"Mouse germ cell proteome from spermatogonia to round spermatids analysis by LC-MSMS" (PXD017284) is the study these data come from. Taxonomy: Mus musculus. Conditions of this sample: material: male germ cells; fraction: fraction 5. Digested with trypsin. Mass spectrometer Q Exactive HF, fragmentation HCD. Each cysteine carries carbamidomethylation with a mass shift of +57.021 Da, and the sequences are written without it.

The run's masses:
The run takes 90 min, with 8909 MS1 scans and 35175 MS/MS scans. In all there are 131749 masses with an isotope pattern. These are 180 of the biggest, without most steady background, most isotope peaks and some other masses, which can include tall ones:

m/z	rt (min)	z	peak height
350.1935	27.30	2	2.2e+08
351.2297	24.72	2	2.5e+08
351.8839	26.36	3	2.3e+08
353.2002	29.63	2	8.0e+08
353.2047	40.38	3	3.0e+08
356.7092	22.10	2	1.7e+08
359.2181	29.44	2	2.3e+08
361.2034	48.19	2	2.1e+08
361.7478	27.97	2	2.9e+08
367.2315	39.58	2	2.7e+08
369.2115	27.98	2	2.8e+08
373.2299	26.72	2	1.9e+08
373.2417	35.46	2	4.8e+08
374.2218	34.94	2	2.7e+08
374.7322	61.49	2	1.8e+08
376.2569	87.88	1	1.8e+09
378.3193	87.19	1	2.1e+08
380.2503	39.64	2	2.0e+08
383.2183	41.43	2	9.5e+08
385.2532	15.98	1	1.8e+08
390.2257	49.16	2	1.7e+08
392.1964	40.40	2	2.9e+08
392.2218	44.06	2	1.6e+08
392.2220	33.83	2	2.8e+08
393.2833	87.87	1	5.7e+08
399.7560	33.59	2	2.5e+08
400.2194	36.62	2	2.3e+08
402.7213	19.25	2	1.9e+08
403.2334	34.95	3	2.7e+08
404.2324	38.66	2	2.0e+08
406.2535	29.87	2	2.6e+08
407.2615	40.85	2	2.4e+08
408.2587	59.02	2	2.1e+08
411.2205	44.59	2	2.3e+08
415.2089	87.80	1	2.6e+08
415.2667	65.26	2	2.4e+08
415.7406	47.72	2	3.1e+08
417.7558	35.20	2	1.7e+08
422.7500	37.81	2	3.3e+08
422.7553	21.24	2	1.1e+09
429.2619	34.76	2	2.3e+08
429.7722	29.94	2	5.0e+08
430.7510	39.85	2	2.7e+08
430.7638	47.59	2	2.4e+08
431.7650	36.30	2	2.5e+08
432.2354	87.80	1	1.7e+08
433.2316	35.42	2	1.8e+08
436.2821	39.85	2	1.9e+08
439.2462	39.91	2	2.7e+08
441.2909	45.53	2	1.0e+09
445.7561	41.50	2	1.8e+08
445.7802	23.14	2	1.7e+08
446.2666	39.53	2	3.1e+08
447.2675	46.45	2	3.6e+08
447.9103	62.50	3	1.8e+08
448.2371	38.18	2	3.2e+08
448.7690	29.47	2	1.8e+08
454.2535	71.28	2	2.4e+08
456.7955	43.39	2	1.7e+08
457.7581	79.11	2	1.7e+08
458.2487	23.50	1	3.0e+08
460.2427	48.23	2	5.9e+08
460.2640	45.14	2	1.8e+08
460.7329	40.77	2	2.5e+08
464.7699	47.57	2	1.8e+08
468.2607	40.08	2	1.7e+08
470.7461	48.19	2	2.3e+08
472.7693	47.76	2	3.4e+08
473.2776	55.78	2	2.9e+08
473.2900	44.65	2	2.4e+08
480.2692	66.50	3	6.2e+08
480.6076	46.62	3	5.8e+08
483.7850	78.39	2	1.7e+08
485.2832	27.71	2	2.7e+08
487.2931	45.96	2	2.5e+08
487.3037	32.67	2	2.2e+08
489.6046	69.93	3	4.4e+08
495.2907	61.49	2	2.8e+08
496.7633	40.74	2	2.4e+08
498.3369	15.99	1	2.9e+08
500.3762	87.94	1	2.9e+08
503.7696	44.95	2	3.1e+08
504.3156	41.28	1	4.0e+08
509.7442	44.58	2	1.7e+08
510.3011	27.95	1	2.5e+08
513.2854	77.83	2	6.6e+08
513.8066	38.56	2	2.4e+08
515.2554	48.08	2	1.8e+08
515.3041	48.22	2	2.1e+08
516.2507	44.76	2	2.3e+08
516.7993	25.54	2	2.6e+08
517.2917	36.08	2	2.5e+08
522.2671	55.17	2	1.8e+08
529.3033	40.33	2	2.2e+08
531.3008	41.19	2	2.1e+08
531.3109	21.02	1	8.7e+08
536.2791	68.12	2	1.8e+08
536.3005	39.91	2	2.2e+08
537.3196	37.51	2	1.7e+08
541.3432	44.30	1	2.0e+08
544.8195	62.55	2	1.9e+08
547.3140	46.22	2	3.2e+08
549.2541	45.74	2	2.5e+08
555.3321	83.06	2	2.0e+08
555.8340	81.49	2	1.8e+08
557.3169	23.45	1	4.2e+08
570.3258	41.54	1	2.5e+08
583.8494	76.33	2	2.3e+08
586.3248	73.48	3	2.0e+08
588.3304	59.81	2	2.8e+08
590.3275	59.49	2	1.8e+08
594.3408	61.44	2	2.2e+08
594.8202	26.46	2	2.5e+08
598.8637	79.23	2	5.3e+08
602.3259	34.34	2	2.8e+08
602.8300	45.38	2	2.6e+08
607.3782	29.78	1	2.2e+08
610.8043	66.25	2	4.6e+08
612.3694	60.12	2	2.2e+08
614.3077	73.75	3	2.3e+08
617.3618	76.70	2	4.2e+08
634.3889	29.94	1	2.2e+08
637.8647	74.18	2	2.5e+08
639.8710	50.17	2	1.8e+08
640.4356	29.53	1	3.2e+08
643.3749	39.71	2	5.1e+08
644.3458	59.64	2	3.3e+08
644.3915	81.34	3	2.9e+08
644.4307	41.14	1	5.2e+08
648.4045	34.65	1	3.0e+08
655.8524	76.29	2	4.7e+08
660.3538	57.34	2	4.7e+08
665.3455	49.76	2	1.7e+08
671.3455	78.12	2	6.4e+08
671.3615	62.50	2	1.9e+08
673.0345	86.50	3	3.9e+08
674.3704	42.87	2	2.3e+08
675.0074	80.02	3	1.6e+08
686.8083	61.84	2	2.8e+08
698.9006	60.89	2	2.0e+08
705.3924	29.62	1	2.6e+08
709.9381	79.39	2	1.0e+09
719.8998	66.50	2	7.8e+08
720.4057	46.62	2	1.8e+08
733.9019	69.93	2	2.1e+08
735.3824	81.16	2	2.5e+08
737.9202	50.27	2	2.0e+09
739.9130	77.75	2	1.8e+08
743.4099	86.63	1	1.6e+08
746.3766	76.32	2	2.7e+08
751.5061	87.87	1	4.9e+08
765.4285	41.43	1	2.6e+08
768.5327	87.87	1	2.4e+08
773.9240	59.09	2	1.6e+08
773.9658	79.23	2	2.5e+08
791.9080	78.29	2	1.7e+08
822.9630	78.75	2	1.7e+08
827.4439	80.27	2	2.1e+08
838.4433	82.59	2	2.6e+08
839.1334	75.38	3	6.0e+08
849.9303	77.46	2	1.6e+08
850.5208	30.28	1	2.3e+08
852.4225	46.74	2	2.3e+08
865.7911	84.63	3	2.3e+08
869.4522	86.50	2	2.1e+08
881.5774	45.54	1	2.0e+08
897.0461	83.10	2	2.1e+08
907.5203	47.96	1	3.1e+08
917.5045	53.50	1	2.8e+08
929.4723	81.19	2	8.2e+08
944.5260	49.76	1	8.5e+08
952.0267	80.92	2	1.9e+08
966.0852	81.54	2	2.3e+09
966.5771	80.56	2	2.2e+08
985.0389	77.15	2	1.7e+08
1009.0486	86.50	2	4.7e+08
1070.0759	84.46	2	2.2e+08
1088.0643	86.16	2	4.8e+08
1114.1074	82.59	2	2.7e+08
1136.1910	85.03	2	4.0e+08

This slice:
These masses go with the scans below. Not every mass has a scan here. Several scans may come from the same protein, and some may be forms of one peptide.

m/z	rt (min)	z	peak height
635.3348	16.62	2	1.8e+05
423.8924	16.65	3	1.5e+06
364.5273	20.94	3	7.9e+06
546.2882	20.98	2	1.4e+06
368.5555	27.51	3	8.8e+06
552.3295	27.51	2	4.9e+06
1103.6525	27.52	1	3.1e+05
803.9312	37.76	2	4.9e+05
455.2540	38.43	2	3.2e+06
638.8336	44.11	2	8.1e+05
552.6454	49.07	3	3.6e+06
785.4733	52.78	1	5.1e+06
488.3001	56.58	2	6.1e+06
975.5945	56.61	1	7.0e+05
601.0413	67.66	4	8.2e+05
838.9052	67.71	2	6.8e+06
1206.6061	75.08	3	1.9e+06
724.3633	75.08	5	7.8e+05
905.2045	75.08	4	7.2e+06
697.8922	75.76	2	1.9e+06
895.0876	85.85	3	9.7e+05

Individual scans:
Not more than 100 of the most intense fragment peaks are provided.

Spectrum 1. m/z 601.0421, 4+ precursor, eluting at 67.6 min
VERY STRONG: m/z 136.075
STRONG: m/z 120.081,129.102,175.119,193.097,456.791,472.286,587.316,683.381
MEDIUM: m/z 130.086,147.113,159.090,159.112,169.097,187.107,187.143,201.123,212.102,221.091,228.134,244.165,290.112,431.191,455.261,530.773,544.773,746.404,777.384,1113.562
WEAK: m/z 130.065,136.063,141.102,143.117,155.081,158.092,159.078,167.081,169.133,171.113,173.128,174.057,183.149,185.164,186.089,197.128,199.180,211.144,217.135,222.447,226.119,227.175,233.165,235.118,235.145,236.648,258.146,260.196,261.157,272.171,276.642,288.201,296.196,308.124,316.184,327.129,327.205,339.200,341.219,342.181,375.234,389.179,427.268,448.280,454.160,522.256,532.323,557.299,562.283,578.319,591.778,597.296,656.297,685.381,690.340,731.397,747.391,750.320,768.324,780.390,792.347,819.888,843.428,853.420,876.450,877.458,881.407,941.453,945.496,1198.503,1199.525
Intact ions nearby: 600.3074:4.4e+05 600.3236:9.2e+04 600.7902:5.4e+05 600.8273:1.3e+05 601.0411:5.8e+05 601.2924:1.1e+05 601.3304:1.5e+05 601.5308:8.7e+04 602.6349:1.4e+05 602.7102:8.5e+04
Ranking:
- GYSVIGWYHSHPAFDPNPSLR picked at isotope +1 (0.90)
Assignments: 175.119 y1 | 288.201 y2 | 375.234 y3 | 472.286 y4 | 236.648 y4²⁺ | 683.381 y6 | 1113.562 y10 | 221.091 b2 | 308.124 b3 | 158.092 y1-NH3 | 455.261 y4-NH3 | 228.134 y4-NH3²⁺ | 290.112 b3-H2O | 389.179 b4-H2O | 193.097 a2 | 141.102 int. PA-CO | 143.117 int. IG-CO | 159.112 int. SV-CO | 169.097 int. PA | 171.113 int. IG | 173.128 int. SL-CO | 187.107 int. SV | 201.123 int. SL | 212.102 int. PN | 235.118 int. HP | 327.129 int. DPN | 431.191 int. PAFD | 120.081 immonium F | 136.075 immonium Y | 159.090 immonium W

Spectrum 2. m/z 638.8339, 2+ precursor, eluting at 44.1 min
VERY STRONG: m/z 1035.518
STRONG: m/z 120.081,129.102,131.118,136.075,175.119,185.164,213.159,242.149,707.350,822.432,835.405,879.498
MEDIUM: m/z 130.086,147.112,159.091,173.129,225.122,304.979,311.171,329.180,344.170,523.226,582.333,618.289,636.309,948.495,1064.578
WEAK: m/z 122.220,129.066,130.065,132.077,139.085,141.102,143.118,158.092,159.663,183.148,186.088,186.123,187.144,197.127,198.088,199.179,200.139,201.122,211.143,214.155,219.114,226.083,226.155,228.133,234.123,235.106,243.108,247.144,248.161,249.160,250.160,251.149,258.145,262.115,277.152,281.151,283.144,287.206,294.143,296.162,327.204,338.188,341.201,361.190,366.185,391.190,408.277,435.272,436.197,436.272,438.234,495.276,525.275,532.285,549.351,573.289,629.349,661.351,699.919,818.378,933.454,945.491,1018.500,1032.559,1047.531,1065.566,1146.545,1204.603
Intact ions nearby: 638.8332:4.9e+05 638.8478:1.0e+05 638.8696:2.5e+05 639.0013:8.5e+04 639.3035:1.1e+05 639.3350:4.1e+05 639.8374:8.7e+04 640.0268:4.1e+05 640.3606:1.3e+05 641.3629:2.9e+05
Ranking:
- LQSLQALSCTR (0.99)
Assignments: 175.119 y1 | 436.197 y3 | 523.226 y4 | 636.309 y5 | 707.350 y6 | 835.405 y7 | 948.495 y8 | 1035.518 y9 | 242.149 b2 | 329.180 b3 | 158.092 y1-NH3 | 818.378 y7-NH3 | 1018.500 y9-NH3 | 1146.545 y10-NH3 | 573.289 y10-H2O²⁺ | 225.122 b2-NH3 | 311.171 b3-H2O | 214.155 a2

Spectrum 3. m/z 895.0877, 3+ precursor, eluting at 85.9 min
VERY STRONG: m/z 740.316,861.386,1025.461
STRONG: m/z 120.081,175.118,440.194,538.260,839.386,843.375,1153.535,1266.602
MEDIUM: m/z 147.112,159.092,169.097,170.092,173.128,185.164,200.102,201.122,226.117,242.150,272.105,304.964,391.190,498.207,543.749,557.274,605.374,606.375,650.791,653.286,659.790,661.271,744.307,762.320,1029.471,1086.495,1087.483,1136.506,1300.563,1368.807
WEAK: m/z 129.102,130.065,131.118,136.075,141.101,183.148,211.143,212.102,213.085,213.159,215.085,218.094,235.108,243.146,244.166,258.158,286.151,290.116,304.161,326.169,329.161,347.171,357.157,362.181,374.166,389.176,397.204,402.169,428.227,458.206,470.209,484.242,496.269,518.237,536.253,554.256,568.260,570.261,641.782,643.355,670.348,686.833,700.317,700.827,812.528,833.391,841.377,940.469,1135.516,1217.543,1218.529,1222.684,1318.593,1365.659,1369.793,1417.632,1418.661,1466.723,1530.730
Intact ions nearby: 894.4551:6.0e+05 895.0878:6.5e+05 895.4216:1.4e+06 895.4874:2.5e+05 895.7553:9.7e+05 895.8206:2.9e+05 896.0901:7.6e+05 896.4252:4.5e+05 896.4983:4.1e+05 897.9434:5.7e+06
Ranking:
- SWSHYTVPAGMTVIQWVSDFSER (0.99)
Assignments: 175.118 y1 | 304.161 y2 | 391.190 y3 | 538.260 y4 | 653.286 y5 | 740.316 y6 | 839.386 y7 | 1025.461 y8 | 1153.535 y9 | 1266.602 y10 | 1365.659 y11 | 1466.723 y12 | 498.207 b4 | 661.271 b5 | 762.320 b6 | 861.386 b7 | 1029.471 b9 | 1086.495 b10 | 543.749 b10²⁺ | 1217.543 b11 | 1318.593 b12 | 659.790 b12²⁺ | 1417.632 b13 | 1530.730 b14 | 286.151 y2-H2O | 374.166 y3-NH3 | 1135.516 y9-H2O | 1136.506 y9-NH3 | 568.260 y9-H2O²⁺ | 744.307 b6-H2O | 843.375 b7-H2O | 1300.563 b12-H2O | 650.791 b12-H2O²⁺ | 700.317 b13-H2O²⁺ | 470.209 a4 | 833.391 a7 | 141.101 int. PA-CO | 169.097 int. PA | 173.128 int. TV-CO | 185.164 int. VI-CO | 201.122 int. TV | 213.159 int. VI | 226.117 int. PAG | 235.108 int. FS | 242.150 int. IQ | 272.105 int. GMT-H2O | 290.116 int. GMT | 357.157 int. PAGM | 428.227 int. IQW | 458.206 int. PAGMT | 557.274 int. PAGMTV | 120.081 immonium F | 136.075 immonium Y | 159.092 immonium W

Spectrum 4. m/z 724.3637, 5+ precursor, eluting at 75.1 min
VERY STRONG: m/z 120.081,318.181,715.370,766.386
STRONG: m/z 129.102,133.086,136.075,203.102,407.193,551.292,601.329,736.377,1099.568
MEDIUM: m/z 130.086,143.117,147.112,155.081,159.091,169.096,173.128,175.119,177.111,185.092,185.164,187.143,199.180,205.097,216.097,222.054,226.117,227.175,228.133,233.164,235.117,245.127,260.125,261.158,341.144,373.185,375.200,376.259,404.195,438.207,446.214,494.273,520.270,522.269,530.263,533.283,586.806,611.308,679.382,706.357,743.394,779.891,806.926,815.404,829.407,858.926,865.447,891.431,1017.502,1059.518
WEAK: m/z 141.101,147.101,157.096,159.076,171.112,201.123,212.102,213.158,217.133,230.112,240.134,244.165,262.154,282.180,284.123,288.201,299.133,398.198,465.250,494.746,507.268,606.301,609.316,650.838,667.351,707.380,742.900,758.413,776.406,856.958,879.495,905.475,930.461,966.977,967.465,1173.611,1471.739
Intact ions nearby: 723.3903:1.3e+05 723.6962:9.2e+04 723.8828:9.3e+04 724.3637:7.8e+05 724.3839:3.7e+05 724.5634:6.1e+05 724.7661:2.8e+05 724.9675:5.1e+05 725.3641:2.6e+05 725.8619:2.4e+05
Ranking:
- AQHTLPQDPAIVQSSLGSASASPFQPHVPYSPFR (0.90)
Assignments: 175.119 y1 | 766.386 y6 | 865.447 y7 | 1099.568 y9 | 1471.739 y12 | 736.377 y12²⁺ | 779.891 y13²⁺ | 520.270 y13³⁺ | 815.404 y14²⁺ | 858.926 y15²⁺ | 438.207 b4 | 551.292 b5 | 776.406 b7 | 891.431 b8 | 446.214 b8²⁺ | 494.746 b9²⁺ | 1059.518 b10 | 530.263 b10²⁺ | 586.806 b11²⁺ | 245.127 y4-NH3²⁺ | 533.283 b5-H2O | 212.102 int. ASA-H2O | 216.097 int. GSA | 230.112 int. ASA | 282.180 int. PAI | 284.123 int. DPA | 341.144 int. PQD | 373.185 int. PFQ | 120.081 immonium F | 136.075 immonium Y

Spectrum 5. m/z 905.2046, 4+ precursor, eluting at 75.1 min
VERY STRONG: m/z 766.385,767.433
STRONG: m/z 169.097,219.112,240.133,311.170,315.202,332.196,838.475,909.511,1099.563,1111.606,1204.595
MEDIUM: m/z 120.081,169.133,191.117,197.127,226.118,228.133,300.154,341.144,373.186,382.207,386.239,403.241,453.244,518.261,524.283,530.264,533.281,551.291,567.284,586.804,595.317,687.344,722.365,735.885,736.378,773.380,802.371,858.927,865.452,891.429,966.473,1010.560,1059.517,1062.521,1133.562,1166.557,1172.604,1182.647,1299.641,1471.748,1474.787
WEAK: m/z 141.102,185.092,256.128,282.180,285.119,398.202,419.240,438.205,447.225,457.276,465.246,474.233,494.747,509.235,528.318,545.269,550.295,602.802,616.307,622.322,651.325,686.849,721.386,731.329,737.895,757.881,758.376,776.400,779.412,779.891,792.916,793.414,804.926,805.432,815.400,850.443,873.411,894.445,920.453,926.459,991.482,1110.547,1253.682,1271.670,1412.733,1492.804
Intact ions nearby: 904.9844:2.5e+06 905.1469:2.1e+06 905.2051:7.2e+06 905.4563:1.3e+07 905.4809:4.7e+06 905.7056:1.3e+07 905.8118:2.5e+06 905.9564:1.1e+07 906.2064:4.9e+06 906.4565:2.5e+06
Same neutral mass as scan 4, in a different charge state and at about the same time. Shared peaks include that scan's y6, y7, y9, y12, y12²⁺, y13²⁺, y14²⁺ and y15²⁺.
Ranking:
- AQHTLPQDPAIVQSSLGSASASPFQPHVPYSPFR (0.99)
Assignments: 419.240 y3 | 766.385 y6 | 865.452 y7 | 1099.563 y9 | 1471.748 y12 | 736.378 y12²⁺ | 779.891 y13²⁺ | 815.400 y14²⁺ | 858.927 y15²⁺ | 894.445 y16²⁺ | 966.473 y18²⁺ | 438.205 b4 | 551.291 b5 | 776.400 b7 | 891.429 b8 | 494.747 b9²⁺ | 1059.517 b10 | 530.264 b10²⁺ | 1172.604 b11 | 586.804 b11²⁺ | 1271.670 b12 | 651.325 y5-H2O | 533.281 b5-H2O | 873.411 b8-H2O | 1299.641 b26-H2O²⁺ | 256.128 int. ASP | 282.180 int. PAI | 341.144 int. PQD | 373.186 int. PFQ | 447.225 int. VPYS | 509.235 int. PQDPA | 622.322 int. PQDPAI | 120.081 immonium F

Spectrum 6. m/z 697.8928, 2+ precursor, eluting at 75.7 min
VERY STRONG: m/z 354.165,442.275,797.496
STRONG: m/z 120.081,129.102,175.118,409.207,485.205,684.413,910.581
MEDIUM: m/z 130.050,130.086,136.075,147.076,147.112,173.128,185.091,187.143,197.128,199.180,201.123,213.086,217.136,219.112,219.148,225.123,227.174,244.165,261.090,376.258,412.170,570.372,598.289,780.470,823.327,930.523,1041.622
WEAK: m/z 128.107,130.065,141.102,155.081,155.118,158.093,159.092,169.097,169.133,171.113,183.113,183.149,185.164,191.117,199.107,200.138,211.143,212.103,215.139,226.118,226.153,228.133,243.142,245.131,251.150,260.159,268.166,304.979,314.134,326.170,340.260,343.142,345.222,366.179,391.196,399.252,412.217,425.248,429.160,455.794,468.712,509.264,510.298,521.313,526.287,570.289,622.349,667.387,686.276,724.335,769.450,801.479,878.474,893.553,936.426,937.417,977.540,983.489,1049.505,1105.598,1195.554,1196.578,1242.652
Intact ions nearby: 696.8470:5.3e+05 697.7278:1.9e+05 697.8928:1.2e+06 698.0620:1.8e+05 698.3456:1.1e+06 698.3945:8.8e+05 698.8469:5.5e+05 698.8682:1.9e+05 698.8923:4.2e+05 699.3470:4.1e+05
Ranking:
- [-17.0265]-QLEMILNKPGLR (0.99)
Assignments: 175.118 y1 | 345.222 y3 | 442.275 y4 | 570.372 y5 | 684.413 y6 | 797.496 y7 | 399.252 y7²⁺ | 910.581 y8 | 455.794 y8²⁺ | 1041.622 y9 | 521.313 y9²⁺ | 225.123 b2 | 354.165 b3 | 485.205 b4 | 598.289 b5 | 158.093 y1-NH3 | 425.248 y4-NH3 | 667.387 y6-NH3 | 780.470 y7-NH3 | 893.553 y8-NH3 | 197.128 a2 | 326.170 a3 | 155.081 int. PG | 171.113 int. GL | 199.180 int. IL-CO | 200.138 int. LN-CO | 217.136 int. MI-CO | 226.153 int. KP | 227.174 int. IL | 228.133 int. LN | 243.142 int. NK | 245.131 int. MI | 261.090 int. EM | 268.166 int. PGL

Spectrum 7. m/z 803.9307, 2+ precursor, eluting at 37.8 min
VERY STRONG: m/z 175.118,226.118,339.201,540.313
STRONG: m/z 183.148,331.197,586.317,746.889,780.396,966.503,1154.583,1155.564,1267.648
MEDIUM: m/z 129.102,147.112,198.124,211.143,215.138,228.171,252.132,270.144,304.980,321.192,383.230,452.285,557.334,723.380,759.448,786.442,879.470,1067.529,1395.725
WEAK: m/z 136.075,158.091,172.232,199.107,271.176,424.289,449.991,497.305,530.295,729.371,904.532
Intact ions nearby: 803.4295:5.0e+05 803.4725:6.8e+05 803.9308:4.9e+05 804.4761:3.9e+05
Ranking:
- LPQLSTSVGHGPTPSK picked at isotope +1 (0.99)
Assignments: 147.112 y1 | 331.197 y3 | 586.317 y6 | 723.380 y7 | 780.396 y8 | 879.470 y9 | 966.503 y10 | 1154.583 y12 | 1267.648 y13 | 1395.725 y14 | 746.889 y15²⁺ | 211.143 b2 | 339.201 b3 | 452.285 b4 | 129.102 y1-H2O | 321.192 b3-H2O | 183.148 a2 | 424.289 a4 | 198.124 int. PQ-CO | 199.107 int. PT | 226.118 int. PQ

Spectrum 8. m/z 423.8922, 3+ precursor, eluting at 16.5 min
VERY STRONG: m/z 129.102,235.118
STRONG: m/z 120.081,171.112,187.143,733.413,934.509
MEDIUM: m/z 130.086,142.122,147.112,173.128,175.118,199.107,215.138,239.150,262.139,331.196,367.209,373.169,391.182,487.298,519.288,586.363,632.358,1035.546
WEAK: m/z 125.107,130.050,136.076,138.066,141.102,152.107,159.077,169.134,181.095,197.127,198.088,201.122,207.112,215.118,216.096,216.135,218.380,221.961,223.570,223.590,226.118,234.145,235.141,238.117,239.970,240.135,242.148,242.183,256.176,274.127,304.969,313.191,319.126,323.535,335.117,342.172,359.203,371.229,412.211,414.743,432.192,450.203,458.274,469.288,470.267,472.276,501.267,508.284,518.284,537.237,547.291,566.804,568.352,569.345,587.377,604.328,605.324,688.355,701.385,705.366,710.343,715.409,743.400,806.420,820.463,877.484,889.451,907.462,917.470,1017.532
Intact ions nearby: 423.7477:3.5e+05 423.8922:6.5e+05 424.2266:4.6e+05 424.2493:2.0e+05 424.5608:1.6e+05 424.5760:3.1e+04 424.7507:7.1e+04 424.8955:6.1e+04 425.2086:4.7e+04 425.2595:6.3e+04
Ranking:
- HPTGGSFVRPSK (0.99)
Assignments: 147.112 y1 | 234.145 y2 | 331.196 y3 | 487.298 y4 | 586.363 y5 | 820.463 y7 | 877.484 y8 | 934.509 y9 | 1035.546 y10 | 518.284 y10²⁺ | 566.804 y11²⁺ | 235.118 b2 | 450.203 b5 | 537.237 b6 | 129.102 y1-H2O | 130.086 y1-NH3 | 216.135 y2-H2O | 313.191 y3-H2O | 469.288 y4-H2O | 470.267 y4-NH3 | 568.352 y5-H2O | 569.345 y5-NH3 | 715.409 y6-H2O | 917.470 y9-NH3 | 1017.532 y10-H2O | 432.192 b5-H2O | 198.088 int. TGG-H2O | 216.096 int. TGG | 120.081 immonium F

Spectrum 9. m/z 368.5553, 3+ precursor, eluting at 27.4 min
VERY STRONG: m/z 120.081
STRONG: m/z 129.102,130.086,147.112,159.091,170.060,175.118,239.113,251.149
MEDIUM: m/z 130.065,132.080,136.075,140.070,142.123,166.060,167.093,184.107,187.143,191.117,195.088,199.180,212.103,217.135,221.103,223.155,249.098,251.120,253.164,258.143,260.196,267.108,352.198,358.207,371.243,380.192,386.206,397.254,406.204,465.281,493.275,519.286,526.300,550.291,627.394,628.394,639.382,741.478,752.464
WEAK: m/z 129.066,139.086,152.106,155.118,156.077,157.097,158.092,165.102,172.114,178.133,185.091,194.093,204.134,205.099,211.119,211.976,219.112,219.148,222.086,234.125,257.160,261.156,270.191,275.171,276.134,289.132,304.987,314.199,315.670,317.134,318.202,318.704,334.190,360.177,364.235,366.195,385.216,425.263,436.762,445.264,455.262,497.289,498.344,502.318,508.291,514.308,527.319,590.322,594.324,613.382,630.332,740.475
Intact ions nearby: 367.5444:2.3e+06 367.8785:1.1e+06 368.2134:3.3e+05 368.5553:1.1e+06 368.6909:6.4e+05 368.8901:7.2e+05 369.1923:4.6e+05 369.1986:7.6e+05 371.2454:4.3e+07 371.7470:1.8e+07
Ranking:
- LTHLIEHLK (0.99)
Assignments: 147.112 y1 | 260.196 y2 | 397.254 y3 | 526.300 y4 | 639.382 y5 | 752.464 y6 | 445.264 y7²⁺ | 352.198 b3 | 465.281 b4 | 129.102 y1-H2O | 130.086 y1-NH3 | 508.291 y4-H2O | 334.190 b3-H2O | 187.143 a2

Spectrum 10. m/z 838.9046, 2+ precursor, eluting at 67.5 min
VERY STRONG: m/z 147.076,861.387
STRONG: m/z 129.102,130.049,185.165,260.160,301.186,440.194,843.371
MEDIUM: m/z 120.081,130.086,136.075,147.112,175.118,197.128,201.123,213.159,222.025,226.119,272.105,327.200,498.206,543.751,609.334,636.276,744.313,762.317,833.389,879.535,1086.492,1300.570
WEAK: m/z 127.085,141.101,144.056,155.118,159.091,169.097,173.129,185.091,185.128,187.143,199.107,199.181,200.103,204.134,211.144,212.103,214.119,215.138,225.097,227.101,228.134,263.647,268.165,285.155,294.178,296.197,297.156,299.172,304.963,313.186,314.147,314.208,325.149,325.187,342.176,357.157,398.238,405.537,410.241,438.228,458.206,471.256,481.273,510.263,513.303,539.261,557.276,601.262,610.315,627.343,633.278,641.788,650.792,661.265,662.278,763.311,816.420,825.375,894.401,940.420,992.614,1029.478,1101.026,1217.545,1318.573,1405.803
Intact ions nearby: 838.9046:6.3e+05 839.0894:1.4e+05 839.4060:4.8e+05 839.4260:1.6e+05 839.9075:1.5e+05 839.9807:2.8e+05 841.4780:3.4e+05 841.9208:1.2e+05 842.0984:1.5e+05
Against scan 3, the neutral mass is about 1006.45 Da lighter. Shared peaks include scan 3's b5, b6, b7, b9, b10, b10²⁺, b11 and b12. Moved by the same mass: that scan's y10 to 260.160 (y2 here).
Ranking:
- SWSHYTVPAGMTVIQ (0.99)
Assignments: 147.076 y1 | 260.160 y2 | 816.420 y8 | 498.206 b4 | 661.265 b5 | 762.317 b6 | 861.387 b7 | 1029.478 b9 | 1086.492 b10 | 543.751 b10²⁺ | 1217.545 b11 | 1318.573 b12 | 130.049 y1-NH3 | 744.313 b6-H2O | 843.371 b7-H2O | 940.420 b8-H2O | 1300.570 b12-H2O | 650.792 b12-H2O²⁺ | 633.278 a5 | 833.389 a7 | 141.101 int. PA-CO | 169.097 int. PA | 173.129 int. TV-CO | 185.165 int. VI-CO | 197.128 int. VP | 201.123 int. TV | 213.159 int. VI | 225.097 int. SH | 226.119 int. PAG | 268.165 int. VPA | 296.197 int. TVI-H2O | 314.208 int. TVI | 325.187 int. VPAG | 357.157 int. PAGM | 458.206 int. PAGMT | 557.276 int. PAGMTV | 136.075 immonium Y | 159.091 immonium W

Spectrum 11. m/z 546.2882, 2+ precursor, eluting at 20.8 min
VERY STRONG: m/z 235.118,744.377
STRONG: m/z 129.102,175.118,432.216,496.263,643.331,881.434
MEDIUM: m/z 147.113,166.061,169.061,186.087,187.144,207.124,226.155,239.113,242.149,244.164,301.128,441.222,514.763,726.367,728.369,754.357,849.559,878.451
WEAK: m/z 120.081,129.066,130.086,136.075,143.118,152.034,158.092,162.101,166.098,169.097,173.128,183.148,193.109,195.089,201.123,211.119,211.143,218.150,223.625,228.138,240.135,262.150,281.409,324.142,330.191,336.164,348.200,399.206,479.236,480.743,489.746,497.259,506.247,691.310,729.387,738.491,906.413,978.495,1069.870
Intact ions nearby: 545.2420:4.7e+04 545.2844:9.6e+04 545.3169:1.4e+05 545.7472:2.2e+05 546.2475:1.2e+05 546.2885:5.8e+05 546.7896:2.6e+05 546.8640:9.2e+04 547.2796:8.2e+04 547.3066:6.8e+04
Ranking:
- IPHTFPHSR (0.99)
Assignments: 175.118 y1 | 262.150 y2 | 399.206 y3 | 496.263 y4 | 643.331 y5 | 744.377 y6 | 881.434 y7 | 441.222 y7²⁺ | 978.495 y8 | 489.746 y8²⁺ | 211.143 b2 | 348.200 b3 | 158.092 y1-NH3 | 479.236 y4-NH3 | 726.367 y6-H2O | 432.216 y7-H2O²⁺ | 480.743 y8-H2O²⁺ | 330.191 b3-H2O | 183.148 a2 | 207.124 int. PH-CO | 211.119 int. HT-CO | 235.118 int. PH | 239.113 int. HT | 336.164 int. PHT | 120.081 immonium F

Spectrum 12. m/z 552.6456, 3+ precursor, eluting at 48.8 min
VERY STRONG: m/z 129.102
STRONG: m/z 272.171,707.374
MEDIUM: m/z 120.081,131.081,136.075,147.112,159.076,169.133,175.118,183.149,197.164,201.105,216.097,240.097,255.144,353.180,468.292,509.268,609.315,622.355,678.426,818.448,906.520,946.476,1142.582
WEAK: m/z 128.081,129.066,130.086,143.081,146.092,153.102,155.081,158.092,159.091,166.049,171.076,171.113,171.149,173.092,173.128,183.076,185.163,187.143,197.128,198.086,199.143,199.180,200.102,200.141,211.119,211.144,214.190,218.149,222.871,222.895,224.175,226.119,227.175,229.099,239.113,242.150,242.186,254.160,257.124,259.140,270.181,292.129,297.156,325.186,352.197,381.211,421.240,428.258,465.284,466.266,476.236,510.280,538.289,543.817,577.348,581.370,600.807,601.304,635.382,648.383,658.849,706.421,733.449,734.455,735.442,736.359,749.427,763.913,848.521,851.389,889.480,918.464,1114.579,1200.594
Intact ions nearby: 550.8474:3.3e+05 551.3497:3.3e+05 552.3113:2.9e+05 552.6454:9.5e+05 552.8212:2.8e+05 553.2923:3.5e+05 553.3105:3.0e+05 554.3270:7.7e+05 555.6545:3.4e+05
Ranking:
- KIPVPLRDFTSEPR picked at isotope +1 (0.99)
Assignments: 175.118 y1 | 272.171 y2 | 736.359 y6 | 851.389 y7 | 609.315 y10²⁺ | 658.849 y11²⁺ | 707.374 y12²⁺ | 763.913 y13²⁺ | 242.186 b2 | 158.092 y1-NH3 | 254.160 y2-H2O | 255.144 y2-NH3 | 1200.594 y10-NH3 | 600.807 y10-NH3²⁺ | 224.175 b2-H2O | 211.144 b4-NH3²⁺ | 214.190 a2 | 120.081 immonium F | 601.304 y10-NH3²⁺+i

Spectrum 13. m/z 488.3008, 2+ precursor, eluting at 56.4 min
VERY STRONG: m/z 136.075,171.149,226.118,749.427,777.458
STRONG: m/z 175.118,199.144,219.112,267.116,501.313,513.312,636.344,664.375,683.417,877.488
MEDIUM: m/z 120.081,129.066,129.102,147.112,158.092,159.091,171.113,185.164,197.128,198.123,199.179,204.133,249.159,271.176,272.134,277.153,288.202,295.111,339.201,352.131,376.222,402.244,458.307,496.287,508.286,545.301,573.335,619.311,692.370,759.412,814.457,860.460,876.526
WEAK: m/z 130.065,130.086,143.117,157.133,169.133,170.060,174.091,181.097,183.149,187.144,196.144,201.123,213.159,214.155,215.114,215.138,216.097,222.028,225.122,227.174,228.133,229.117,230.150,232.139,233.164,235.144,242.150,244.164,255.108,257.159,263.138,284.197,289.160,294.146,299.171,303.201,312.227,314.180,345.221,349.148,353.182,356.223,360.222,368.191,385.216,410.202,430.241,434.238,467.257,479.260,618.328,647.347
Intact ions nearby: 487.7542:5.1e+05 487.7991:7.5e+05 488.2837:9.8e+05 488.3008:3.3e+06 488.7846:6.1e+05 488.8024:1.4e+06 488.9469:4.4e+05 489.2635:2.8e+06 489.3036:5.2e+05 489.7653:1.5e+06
Ranking:
- VVLYVLNR (0.99)
Assignments: 175.118 y1 | 289.160 y2 | 402.244 y3 | 501.313 y4 | 664.375 y5 | 777.458 y6 | 876.526 y7 | 199.144 b2 | 312.227 b3 | 158.092 y1-NH3 | 272.134 y2-NH3 | 385.216 y3-NH3 | 647.347 y5-NH3 | 171.149 a2 | 376.222 int. VLY | 136.075 immonium Y
Likely interfering peptide: YMGIPQIR, charge 2, m/z 489.26; its peaks: 288.202 y2 | 295.111 b2 | 352.131 b3 | 513.312 y4 | 683.417 y6 | 814.457 y7

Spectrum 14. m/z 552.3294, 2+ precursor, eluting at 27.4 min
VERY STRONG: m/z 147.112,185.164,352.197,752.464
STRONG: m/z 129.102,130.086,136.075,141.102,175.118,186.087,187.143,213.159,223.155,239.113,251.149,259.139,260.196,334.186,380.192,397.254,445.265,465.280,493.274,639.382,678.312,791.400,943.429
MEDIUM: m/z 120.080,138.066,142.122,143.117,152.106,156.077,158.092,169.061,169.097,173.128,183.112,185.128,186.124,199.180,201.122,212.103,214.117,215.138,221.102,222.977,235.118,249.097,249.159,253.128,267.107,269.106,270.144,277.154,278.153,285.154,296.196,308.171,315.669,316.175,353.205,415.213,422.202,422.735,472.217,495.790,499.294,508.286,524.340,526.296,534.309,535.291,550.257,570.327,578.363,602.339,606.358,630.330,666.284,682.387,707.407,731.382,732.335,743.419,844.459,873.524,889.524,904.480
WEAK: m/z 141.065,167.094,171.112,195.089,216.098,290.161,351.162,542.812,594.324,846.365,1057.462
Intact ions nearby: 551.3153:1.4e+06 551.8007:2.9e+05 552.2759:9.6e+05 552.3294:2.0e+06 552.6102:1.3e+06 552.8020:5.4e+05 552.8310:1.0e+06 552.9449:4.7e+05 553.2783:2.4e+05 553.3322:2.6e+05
Same neutral mass as scan 9, at another charge and at about the same time. The peaks in common include scan 9's b4, y1, y2, y3, y4, y5, y6 and y7²⁺.
Ranking:
- LTHLIEHLK (0.99)
Assignments: 147.112 y1 | 260.196 y2 | 397.254 y3 | 526.296 y4 | 639.382 y5 | 752.464 y6 | 889.524 y7 | 445.265 y7²⁺ | 495.790 y8²⁺ | 215.138 b2 | 352.197 b3 | 465.280 b4 | 578.363 b5 | 707.407 b6 | 844.459 b7 | 422.735 b7²⁺ | 129.102 y1-H2O | 130.086 y1-NH3 | 508.286 y4-H2O | 334.186 b3-H2O | 187.143 a2 | 380.192 int. IEH | 493.274 int. HLIE

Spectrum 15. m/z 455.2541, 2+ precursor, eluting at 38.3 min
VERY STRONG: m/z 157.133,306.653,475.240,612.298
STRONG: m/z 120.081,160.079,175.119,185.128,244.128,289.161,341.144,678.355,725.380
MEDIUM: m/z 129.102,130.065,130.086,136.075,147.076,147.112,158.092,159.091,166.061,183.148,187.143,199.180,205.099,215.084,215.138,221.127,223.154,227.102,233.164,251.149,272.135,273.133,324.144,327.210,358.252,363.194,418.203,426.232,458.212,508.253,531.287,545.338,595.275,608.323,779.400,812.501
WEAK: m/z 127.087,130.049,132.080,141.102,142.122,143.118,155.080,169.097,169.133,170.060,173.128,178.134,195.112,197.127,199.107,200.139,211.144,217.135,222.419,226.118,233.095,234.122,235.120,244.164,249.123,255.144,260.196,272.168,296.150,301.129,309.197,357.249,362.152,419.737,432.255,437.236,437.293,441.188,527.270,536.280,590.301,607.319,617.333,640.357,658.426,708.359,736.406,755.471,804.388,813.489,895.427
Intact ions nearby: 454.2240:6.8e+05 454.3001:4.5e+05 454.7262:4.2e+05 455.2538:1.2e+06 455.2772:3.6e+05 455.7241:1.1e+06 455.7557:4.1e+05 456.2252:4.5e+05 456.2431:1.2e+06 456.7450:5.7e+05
Ranking:
- ALLHWNR (0.99)
Assignments: 175.119 y1 | 289.161 y2 | 475.240 y3 | 612.298 y4 | 306.653 y4²⁺ | 725.380 y5 | 363.194 y5²⁺ | 419.737 y6²⁺ | 185.128 b2 | 158.092 y1-NH3 | 272.135 y2-NH3 | 458.212 y3-NH3 | 595.275 y4-NH3 | 708.359 y5-NH3 | 157.133 a2 | 159.091 immonium W

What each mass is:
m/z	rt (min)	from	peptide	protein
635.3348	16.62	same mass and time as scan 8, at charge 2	HPTGGSFVRPSK	Tbce
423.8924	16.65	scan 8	HPTGGSFVRPSK	Tbce
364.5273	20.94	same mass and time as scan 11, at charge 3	IPHTFPHSR	Pcm1
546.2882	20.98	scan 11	IPHTFPHSR	Pcm1
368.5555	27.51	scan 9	LTHLIEHLK	Pcm1
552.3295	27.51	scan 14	LTHLIEHLK	Pcm1
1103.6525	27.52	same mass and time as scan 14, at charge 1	LTHLIEHLK	Pcm1
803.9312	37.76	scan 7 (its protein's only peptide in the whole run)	LPQLSTSVGHGPTPSK picked at isotope +1	S100pbp (rests on one peptide)
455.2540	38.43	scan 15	ALLHWNR	Sel1l
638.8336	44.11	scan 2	LQSLQALSCTR	Tbce
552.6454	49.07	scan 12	KIPVPLRDFTSEPR picked at isotope +1	Eif2s3y
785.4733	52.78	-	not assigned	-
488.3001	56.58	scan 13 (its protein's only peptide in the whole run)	VVLYVLNR	Fam169a (rests on one peptide)
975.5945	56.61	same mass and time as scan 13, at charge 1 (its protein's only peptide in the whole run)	VVLYVLNR	Fam169a (rests on one peptide)
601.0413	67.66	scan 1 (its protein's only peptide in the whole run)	GYSVIGWYHSHPAFDPNPSLR picked at isotope +1	Mysm1 (rests on one peptide)
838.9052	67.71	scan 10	SWSHYTVPAGMTVIQ	Dync1h1
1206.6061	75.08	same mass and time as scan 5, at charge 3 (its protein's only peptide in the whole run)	AQHTLPQDPAIVQSSLGSASASPFQPHVPYSPFR	Lsm14b (rests on one peptide)
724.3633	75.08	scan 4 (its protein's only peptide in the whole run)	AQHTLPQDPAIVQSSLGSASASPFQPHVPYSPFR	Lsm14b (rests on one peptide)
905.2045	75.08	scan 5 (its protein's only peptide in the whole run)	AQHTLPQDPAIVQSSLGSASASPFQPHVPYSPFR	Lsm14b (rests on one peptide)
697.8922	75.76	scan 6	[-17.0265]-QLEMILNKPGLR	Akr1cl
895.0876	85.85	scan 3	SWSHYTVPAGMTVIQWVSDFSER	Dync1h1

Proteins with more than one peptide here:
- Scans 2 and 8: 2 peptides of Tubulin-specific chaperone E (Tbce, Q8CIV8). These scans cover residues 63-74 and 332-342 of its 524 residues.
- Scans 3 and 10: 2 peptides of Cytoplasmic dynein 1 heavy chain 1 (Dync1h1, Q9JHU4). These scans cover residues 4461-4483 of its 4644 residues.
- Scans 9, 11 and 14: 2 peptides of Pericentriolar material 1 protein (Pcm1, Q9R0L6). These scans cover residues 79-87 and 239-247 of its 2025 residues.